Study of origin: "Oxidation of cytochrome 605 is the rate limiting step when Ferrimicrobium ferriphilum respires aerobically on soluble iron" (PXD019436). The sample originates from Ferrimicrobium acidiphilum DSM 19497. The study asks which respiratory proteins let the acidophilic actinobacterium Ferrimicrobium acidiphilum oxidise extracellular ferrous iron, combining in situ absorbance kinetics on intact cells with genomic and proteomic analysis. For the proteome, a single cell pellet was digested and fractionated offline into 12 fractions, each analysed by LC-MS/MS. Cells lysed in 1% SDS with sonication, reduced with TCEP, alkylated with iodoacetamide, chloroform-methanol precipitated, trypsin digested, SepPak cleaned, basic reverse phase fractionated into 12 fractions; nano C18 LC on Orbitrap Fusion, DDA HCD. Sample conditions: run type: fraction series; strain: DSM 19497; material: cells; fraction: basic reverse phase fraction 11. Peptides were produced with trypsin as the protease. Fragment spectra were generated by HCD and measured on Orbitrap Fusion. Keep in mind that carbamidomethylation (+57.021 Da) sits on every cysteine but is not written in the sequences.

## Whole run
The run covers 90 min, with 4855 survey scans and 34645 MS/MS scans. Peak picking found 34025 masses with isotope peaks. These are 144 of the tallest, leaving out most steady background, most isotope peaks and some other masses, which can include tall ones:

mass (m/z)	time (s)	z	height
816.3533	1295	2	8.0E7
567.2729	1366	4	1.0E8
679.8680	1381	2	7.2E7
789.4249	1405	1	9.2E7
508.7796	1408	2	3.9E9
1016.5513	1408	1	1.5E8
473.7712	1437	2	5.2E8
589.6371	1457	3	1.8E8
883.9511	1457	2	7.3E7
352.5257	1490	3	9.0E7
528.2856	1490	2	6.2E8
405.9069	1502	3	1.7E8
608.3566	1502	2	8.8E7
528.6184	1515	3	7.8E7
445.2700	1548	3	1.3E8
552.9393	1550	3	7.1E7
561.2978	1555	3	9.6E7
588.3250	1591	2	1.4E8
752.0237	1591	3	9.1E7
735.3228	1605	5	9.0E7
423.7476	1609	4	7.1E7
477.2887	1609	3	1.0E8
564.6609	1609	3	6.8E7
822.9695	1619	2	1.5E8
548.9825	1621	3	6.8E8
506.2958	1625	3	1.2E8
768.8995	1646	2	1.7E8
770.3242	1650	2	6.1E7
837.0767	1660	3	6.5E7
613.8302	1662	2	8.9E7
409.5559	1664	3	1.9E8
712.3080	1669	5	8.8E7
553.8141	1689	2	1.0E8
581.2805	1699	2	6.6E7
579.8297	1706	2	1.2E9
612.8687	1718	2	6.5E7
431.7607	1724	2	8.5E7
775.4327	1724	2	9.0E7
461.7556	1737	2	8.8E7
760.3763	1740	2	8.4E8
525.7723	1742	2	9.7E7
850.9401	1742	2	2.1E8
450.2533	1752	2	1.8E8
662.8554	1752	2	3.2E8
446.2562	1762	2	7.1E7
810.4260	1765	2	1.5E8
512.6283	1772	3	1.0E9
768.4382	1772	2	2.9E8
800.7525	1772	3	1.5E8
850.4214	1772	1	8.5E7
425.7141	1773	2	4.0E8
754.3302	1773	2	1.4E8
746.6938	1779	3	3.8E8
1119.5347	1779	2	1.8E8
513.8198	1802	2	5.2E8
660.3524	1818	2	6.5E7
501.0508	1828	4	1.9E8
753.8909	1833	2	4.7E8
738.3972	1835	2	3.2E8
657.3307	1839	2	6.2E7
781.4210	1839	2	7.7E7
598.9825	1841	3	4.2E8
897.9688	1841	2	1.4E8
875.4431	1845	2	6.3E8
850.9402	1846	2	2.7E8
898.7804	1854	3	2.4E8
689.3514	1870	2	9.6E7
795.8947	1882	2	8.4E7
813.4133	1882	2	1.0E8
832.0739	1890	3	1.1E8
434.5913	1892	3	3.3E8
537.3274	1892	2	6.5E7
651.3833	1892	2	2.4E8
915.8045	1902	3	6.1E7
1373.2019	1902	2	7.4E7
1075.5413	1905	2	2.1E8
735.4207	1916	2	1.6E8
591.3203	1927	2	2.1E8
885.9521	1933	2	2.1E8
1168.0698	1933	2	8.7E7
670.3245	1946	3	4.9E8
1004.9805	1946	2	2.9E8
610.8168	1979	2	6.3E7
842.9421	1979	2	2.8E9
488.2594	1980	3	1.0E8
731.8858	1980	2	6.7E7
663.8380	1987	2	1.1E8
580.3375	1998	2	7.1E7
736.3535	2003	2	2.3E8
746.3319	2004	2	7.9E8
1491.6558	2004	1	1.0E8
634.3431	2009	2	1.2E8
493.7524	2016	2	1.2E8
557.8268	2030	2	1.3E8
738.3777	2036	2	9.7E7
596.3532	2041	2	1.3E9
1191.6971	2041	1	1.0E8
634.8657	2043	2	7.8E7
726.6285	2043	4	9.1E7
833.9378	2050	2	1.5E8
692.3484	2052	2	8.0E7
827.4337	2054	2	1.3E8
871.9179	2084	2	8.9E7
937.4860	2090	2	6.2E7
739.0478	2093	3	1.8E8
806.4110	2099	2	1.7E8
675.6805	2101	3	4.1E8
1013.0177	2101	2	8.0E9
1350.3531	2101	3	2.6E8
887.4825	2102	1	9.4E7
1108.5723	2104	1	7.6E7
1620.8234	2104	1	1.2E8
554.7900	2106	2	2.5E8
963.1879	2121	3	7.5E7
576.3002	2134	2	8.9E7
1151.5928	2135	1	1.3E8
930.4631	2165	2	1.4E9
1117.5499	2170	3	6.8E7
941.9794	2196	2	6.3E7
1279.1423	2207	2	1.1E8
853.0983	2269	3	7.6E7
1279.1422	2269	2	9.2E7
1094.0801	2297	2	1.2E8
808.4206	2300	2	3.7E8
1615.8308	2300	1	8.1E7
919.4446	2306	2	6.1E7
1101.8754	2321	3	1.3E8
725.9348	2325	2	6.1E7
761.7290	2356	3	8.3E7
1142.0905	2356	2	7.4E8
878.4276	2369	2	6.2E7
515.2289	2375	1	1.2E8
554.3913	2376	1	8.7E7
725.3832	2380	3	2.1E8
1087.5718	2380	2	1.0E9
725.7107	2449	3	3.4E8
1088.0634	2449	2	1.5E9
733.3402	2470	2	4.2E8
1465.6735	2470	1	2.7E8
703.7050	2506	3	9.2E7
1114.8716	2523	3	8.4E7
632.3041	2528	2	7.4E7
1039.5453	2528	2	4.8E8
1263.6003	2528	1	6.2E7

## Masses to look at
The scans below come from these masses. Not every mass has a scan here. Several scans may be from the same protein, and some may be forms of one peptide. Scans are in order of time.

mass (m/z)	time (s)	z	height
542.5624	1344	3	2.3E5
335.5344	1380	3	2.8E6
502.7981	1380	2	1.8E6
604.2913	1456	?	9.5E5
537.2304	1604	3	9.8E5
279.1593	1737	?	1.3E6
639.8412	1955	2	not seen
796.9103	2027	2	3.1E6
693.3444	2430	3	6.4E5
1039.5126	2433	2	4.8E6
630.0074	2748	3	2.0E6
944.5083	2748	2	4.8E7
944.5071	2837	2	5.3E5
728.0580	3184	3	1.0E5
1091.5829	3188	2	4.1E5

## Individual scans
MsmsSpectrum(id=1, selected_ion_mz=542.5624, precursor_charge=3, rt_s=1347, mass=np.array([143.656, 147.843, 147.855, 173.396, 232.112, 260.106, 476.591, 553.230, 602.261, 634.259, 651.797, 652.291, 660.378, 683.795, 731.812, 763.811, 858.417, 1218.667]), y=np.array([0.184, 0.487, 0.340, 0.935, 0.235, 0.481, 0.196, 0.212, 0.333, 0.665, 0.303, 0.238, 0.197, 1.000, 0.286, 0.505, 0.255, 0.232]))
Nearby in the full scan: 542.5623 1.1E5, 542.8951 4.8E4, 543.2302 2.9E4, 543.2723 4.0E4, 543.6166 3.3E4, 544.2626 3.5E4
What each peak is: y10^2 = 634.259 | y11^2 = 683.795 | y12^2 = 763.811 | b2 = 260.106 | y10-CH4SO^2 = 602.261 | a2 = 232.112
Matches:
1. VCVVAEHM[Oxidation]CMSMR - speculative
2. VCVVAEHMCM[Oxidation]SMR - speculative
3. VCVVAEHMCMSM[Oxidation]R - speculative

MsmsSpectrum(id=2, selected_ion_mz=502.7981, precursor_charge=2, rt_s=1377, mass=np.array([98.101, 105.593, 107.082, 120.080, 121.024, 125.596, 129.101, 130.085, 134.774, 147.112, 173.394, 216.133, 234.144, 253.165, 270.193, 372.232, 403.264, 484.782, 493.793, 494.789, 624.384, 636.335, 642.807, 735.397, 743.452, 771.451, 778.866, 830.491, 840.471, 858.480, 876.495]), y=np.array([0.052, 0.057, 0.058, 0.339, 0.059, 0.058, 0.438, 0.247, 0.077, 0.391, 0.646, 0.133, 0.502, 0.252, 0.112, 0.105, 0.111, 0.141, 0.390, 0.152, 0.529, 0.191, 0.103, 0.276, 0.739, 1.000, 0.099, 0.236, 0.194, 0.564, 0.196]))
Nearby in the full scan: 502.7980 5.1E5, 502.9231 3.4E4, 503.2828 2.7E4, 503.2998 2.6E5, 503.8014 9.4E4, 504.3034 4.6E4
What each peak is: y1 = 147.112 | y2 = 234.144 | y6 = 636.335 | y7 = 735.397 | b2 = 270.193 | b6 = 624.384 | b7 = 771.451 | b8 = 858.480 | y1-H2O = 129.101 | y1-NH3 = 130.085 | y2-H2O = 216.133 | b2-NH3 = 253.165 | b8-H2O = 840.471 | a7 = 743.452 | a8 = 830.491 | precursor-H2O^2 = 493.793 | immonium F = 120.080
Matches:
1. IRVPTGFSK - firm

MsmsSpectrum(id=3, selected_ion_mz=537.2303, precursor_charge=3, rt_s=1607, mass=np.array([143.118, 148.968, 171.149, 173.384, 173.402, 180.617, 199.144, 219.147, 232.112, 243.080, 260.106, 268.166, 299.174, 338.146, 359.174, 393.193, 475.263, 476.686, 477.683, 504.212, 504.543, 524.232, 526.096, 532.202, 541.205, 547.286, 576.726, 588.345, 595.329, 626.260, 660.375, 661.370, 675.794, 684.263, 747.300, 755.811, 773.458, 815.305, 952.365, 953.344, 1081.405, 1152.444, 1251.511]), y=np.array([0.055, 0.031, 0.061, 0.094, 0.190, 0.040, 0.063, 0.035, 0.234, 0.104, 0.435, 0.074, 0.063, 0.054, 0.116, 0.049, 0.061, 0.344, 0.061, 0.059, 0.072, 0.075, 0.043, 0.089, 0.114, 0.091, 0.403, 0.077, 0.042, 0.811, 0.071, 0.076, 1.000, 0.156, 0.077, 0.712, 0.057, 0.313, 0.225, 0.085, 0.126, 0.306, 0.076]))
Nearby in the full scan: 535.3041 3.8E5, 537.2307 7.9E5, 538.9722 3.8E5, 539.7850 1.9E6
What each peak is: y3 = 393.193 | y4 = 524.232 | y5 = 684.263 | y6 = 815.305 | y7 = 952.365 | y7^2 = 476.686 | y8 = 1081.405 | y8^2 = 541.205 | y9 = 1152.444 | y9^2 = 576.726 | y10 = 1251.511 | y10^2 = 626.260 | y11^2 = 675.794 | y12^2 = 755.811 | y12^3 = 504.212 | b2 = 260.106 | b3 = 359.174 | y8-H2O^2 = 532.202 | y12-NH3^2 = 747.300 | a2 = 232.112 | VV-CO internal = 171.149 | VV internal = 199.144 | AEH internal = 338.146 | y12^3 isotope = 504.543
Matches:
1. VCVVAEHMCMSMR - firm

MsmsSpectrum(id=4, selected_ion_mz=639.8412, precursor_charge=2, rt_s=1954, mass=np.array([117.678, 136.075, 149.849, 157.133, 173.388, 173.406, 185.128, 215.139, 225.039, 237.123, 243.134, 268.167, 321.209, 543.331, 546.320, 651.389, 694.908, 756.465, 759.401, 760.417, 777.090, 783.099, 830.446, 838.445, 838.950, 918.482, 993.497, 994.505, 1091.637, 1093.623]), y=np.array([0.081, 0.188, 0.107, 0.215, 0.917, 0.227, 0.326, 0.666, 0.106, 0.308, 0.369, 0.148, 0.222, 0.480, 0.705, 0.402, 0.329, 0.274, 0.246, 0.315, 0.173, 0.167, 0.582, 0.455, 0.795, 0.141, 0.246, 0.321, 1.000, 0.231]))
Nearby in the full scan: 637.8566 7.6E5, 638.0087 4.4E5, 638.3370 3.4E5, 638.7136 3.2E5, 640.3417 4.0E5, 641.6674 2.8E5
What each peak is: no ion series assigned
Matches: no reliable match

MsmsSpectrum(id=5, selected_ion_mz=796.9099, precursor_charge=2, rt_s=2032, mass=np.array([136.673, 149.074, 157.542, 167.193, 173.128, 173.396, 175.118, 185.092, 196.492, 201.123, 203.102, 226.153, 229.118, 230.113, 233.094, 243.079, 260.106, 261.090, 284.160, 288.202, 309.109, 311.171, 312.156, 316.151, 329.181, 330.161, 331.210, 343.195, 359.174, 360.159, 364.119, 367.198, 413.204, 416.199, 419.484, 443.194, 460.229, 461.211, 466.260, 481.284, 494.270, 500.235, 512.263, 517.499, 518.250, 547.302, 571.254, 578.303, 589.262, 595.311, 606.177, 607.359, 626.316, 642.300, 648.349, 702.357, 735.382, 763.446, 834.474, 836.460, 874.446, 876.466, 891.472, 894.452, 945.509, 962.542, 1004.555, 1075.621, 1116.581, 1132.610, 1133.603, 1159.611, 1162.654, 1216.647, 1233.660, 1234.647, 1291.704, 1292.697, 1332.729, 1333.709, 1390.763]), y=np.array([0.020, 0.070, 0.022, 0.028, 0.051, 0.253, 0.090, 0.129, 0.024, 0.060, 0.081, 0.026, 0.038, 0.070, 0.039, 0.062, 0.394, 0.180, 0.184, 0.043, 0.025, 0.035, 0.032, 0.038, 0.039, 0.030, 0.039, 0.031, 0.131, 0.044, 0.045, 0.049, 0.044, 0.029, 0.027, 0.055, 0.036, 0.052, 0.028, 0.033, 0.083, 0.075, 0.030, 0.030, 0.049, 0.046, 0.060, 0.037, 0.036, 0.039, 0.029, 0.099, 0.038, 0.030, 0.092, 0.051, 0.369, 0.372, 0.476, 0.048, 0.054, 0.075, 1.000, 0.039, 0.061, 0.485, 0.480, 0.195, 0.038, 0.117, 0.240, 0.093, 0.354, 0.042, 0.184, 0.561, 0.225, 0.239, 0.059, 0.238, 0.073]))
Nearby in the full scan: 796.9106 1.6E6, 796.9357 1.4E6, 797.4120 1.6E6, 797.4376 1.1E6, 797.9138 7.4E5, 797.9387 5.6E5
What each peak is: y1 = 175.118 | y2 = 288.202 | y4 = 547.302 | y5 = 648.349 | y6 = 735.382 | y8 = 891.472 | y9 = 1004.555 | y10 = 1133.603 | y11 = 1234.647 | y12 = 1333.709 | b2 = 260.106 | b3 = 359.174 | b5 = 589.262 | y8-NH3 = 874.446 | y9-NH3^2 = 494.270 | y10-NH3 = 1116.581 | b2-NH3 = 243.079 | b4-NH3 = 443.194 | b5-H2O = 571.254 | VT-CO internal = 173.128 | VT internal = 201.123 | TM internal = 233.094 | QVT-H2O internal = 311.171 | QVT internal = 329.181
Matches:
1. MQVTQ[Deamidated]LGVSTMQLR - good

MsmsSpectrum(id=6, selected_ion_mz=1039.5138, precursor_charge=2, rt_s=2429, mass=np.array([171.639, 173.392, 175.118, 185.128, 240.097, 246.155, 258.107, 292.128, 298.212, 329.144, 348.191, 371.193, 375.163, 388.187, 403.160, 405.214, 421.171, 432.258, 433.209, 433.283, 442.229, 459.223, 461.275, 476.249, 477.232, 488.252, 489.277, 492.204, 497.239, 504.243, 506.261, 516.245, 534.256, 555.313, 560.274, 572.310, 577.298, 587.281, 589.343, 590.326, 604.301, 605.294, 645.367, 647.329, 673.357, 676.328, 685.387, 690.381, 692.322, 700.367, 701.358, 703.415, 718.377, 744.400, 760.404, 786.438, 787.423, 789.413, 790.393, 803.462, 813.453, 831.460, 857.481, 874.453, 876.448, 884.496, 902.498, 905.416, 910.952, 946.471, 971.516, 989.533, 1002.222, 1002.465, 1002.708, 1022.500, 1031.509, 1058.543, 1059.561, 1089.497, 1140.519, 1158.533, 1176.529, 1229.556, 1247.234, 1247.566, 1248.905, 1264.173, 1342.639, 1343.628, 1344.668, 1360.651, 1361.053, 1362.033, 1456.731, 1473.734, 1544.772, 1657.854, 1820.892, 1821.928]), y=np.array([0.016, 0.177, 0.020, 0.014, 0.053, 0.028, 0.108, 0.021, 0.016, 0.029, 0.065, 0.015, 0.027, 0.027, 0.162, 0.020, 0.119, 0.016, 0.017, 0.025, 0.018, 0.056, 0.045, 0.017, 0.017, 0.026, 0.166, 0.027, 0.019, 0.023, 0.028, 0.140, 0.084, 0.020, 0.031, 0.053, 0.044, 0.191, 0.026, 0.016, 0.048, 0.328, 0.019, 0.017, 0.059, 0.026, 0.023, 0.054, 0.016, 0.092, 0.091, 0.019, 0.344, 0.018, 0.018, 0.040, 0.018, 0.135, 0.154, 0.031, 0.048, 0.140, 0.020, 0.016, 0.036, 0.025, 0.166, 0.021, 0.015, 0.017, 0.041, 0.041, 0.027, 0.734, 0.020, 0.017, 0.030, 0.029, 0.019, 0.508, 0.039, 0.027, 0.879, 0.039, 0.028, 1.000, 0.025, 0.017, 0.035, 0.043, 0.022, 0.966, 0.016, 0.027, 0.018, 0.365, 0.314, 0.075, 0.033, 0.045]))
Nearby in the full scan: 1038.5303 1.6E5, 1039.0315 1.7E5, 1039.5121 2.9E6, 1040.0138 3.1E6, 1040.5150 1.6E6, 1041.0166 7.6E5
What each peak is: y1 = 175.118 | y2 = 246.155 | y4 = 432.258 | y5 = 489.277 | y6 = 604.301 | y7 = 790.393 | y8 = 905.416 | y9 = 1002.465 | y10 = 1089.497 | y11 = 1176.529 | y12 = 1247.566 | y13 = 1360.651 | y14 = 1473.734 | y15 = 1544.772 | y16 = 1657.854 | b2 = 258.107 | b3 = 421.171 | b4 = 534.256 | b5 = 605.294 | b6 = 718.377 | b7 = 831.460 | b8 = 902.498 | b9 = 989.533 | y12-H2O = 1229.556 | y13-H2O = 1342.639 | y13-NH3 = 1343.628 | b2-H2O = 240.097 | b3-H2O = 403.160 | b4-H2O = 516.245 | b5-H2O = 587.281 | b6-H2O = 700.367 | b6-NH3 = 701.358 | b7-H2O = 813.453 | b8-H2O = 884.496 | b9-H2O = 971.516 | b10-H2O = 1058.543 | a4 = 506.261 | a5 = 577.298 | a6 = 690.381 | a7 = 803.462 | LA internal = 185.128 | QY internal = 292.128 | LAI internal = 298.212 | YLA internal = 348.191 | QYL internal = 405.214 | YLAI internal = 461.275 | QYLA internal = 476.249
Matches:
1. EQYLAILASSPDWDGSVAR - firm

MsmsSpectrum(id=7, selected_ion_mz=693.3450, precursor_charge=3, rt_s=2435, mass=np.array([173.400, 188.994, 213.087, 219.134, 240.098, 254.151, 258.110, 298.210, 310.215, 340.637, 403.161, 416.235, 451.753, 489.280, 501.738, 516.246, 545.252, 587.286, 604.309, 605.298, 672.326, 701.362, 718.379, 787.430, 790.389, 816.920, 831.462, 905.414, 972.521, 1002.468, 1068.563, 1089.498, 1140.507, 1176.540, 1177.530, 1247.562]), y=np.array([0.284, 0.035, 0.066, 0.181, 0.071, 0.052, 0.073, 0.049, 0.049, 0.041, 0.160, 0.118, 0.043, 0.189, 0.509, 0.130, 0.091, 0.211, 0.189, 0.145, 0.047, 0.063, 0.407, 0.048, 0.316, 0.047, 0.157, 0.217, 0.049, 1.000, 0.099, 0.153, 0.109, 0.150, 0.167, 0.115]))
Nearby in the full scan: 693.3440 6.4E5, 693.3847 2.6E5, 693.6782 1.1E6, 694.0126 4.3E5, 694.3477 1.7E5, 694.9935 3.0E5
The same neutral mass as scan 6, in a different charge state and at about the same time. The peaks in common include that scan's y5, y6, y7, y8, y9, y10, y11 and y12.
What each peak is: y5 = 489.280 | y6 = 604.309 | y7 = 790.389 | y8 = 905.414 | y9 = 1002.468 | y9^2 = 501.738 | y10 = 1089.498 | y10^2 = 545.252 | y11 = 1176.540 | y12 = 1247.562 | b2 = 258.110 | b5 = 605.298 | b6 = 718.379 | b7 = 831.462 | y13-NH3^2 = 672.326 | b2-H2O = 240.098 | b3-H2O = 403.161 | b4-H2O = 516.246 | b5-H2O = 587.286 | b6-NH3 = 701.362 | b9-NH3 = 972.521 | PD internal = 213.087
Matches:
1. EQYLAILASSPDWDGSVAR - firm

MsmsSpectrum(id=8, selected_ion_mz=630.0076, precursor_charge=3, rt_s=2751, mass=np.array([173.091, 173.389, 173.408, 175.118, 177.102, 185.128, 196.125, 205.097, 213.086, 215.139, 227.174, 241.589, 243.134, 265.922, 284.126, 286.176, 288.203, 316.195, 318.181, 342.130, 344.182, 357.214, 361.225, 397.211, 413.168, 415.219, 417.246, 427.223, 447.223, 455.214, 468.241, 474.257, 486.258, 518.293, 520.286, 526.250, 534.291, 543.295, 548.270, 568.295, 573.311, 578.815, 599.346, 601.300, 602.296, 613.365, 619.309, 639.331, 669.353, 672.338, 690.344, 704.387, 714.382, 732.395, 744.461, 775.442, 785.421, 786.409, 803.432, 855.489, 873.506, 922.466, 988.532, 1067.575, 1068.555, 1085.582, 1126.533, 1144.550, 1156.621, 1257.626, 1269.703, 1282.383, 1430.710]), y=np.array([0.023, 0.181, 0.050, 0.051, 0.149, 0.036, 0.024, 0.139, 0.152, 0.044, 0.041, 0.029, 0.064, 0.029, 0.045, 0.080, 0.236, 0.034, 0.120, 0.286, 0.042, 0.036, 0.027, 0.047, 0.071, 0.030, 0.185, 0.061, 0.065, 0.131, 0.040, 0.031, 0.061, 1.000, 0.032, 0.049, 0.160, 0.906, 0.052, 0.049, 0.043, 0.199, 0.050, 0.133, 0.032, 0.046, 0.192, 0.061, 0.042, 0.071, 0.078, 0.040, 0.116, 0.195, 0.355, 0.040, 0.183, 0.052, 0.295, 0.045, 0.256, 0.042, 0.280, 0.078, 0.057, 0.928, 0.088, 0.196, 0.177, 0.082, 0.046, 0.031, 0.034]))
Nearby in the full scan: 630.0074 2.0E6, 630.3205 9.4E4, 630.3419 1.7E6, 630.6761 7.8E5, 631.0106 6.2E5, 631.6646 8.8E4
What each peak is: y1 = 175.118 | y2 = 288.203 | y3 = 417.246 | y4 = 518.293 | y5^2 = 316.195 | y6 = 744.461 | y7 = 873.506 | y8 = 988.532 | y9 = 1085.582 | y9^2 = 543.295 | y10 = 1156.621 | y10^2 = 578.815 | y11 = 1269.703 | b2 = 205.097 | b3 = 318.181 | b4 = 447.223 | b5 = 548.270 | b6 = 619.309 | b7 = 732.395 | b8 = 803.432 | b11 = 1144.550 | b12 = 1257.626 | y5-H2O = 613.365 | y7-H2O = 855.489 | y8-NH3^2 = 486.258 | y9-H2O = 1067.575 | y9-NH3 = 1068.555 | y9-H2O^2 = 534.291 | b6-H2O = 601.300 | b7-H2O = 714.382 | b8-H2O = 785.421 | b11-H2O = 1126.533 | a2 = 177.102 | TA internal = 173.091 | AL internal = 185.128 | PD internal = 213.086 | LT internal = 215.139 | IL internal = 227.174 | LE internal = 243.134 | APD internal = 284.126 | TAL internal = 286.176 | PDE internal = 342.130 | LET internal = 344.182 | TALA internal = 357.214 | LAPD internal = 397.211 | APDE internal = 413.168 | LETA internal = 415.219 | PDEI internal = 455.214 | PDEIL internal = 568.295
Matches:
1. GFLETALAPDEILTEIR - firm

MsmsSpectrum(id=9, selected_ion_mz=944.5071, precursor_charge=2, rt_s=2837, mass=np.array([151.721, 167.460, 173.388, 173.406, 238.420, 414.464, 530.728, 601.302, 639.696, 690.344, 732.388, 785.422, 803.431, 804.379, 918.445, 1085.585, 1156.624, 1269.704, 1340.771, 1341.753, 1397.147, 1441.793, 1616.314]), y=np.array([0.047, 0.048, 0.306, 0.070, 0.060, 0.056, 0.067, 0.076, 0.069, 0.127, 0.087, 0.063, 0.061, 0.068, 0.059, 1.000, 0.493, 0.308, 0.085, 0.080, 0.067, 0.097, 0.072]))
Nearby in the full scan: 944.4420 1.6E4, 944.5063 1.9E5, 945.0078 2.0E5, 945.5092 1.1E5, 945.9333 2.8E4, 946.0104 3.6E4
The same neutral mass as scan 8, in a different charge state. Shared peaks include scan 8's b7, b8, y9, y10 and y11.
What each peak is: y9 = 1085.585 | y10 = 1156.624 | y11 = 1269.704 | y13 = 1441.793 | b7 = 732.388 | b8 = 803.431 | b6-H2O = 601.302 | b8-H2O = 785.422
Matches:
1. GFLETALAPDEILTEIR - good

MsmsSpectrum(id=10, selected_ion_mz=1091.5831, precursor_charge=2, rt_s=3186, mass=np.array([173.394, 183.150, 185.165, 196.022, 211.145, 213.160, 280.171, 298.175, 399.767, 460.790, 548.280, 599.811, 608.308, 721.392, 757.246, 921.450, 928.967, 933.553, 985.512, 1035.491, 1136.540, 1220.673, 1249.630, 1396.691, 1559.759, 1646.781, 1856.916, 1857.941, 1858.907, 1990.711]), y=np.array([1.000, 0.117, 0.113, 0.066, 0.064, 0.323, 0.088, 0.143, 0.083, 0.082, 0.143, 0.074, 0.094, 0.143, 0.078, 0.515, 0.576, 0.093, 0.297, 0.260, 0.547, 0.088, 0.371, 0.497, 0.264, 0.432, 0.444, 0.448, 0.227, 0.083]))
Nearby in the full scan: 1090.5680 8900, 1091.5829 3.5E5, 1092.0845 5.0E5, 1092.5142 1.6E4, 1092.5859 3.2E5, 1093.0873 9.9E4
What each peak is: y4 = 548.280 | y7 = 921.450 | y8 = 1035.491 | y9 = 1136.540 | y10 = 1249.630 | y11 = 1396.691 | y12 = 1559.759 | y13 = 1646.781 | y15 = 1856.916 | y15^2 = 928.967 | y16^2 = 985.512 | b2 = 213.160 | b8 = 933.553 | a2 = 185.165 | LP-CO internal = 183.150 | LP internal = 211.145 | PIS internal = 298.175 | PISYF internal = 608.308 | PISYFI internal = 721.392
Matches:
1. LVLPISYFITNPFENWTK - firm

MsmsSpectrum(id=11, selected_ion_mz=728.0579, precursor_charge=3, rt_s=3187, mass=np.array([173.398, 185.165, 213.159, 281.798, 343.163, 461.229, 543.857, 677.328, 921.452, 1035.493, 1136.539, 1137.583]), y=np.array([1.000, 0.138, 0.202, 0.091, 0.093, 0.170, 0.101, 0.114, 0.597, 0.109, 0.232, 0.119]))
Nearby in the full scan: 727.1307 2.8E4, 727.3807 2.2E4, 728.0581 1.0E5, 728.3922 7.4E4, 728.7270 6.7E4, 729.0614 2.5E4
The same neutral mass as scan 10, at another charge and at about the same time. Shared peaks include that scan's b2, y7, y8 and y9.
What each peak is: y5 = 677.328 | y7 = 921.452 | y7^2 = 461.229 | y8 = 1035.493 | y9 = 1136.539 | b2 = 213.159 | a2 = 185.165
Matches:
1. LVLPISYFITNPFENWTK - good

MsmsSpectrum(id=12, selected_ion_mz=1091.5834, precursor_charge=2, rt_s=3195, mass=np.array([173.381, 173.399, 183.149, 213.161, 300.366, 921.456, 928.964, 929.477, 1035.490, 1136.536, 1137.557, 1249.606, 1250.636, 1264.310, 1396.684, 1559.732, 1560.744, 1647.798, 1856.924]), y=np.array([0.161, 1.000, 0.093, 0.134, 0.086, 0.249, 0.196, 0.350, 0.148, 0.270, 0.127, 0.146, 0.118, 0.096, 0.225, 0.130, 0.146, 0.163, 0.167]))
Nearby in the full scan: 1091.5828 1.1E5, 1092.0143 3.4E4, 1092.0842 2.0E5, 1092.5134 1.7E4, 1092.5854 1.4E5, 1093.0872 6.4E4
The same neutral mass as scan 11, in a different charge state and at about the same time. The peaks in common include scan 11's b2, y7, y8 and y9.
What each peak is: y7 = 921.456 | y8 = 1035.490 | y9 = 1136.536 | y10 = 1249.606 | y11 = 1396.684 | y12 = 1559.732 | y15 = 1856.924 | y15^2 = 928.964 | b2 = 213.161 | y12 isotope = 1560.744
Matches:
1. LVLPISYFITNPFENWTK - good

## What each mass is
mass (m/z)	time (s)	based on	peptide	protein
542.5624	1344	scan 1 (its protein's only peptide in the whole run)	VCVVAEHM[Oxidation]CMSMR (site uncertain)	folE (rests on one peptide)
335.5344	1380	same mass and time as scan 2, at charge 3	IRVPTGFSK	cutM1
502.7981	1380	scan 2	IRVPTGFSK	cutM1
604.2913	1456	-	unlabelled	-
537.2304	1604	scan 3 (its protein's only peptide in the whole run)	VCVVAEHMCMSMR	folE (rests on one peptide)
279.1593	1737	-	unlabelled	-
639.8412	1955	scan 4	unlabelled	-
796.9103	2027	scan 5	MQVTQ[Deamidated]LGVSTMQLR	mscM
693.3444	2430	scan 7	EQYLAILASSPDWDGSVAR	mscM
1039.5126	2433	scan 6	EQYLAILASSPDWDGSVAR	mscM
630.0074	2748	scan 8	GFLETALAPDEILTEIR	cutM1
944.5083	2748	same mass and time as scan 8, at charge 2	GFLETALAPDEILTEIR	cutM1
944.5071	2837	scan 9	GFLETALAPDEILTEIR	cutM1
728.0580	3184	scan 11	LVLPISYFITNPFENWTK	mscM
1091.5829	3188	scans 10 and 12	LVLPISYFITNPFENWTK	mscM

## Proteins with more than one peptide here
- Scans 2, 8 and 9: 2 peptides of Carbon monoxide dehydrogenase medium chain (cutM1, A0A0D8FX23). These scans cover residues 154-177 of its 270 residues.
- Scans 5, 6, 7, 10, 11 and 12: 3 peptides of Miniconductance mechanosensitive channel MscM (mscM, A0A0D8FUT0). These scans cover residues 230-247 and 271-303 of its 395 residues.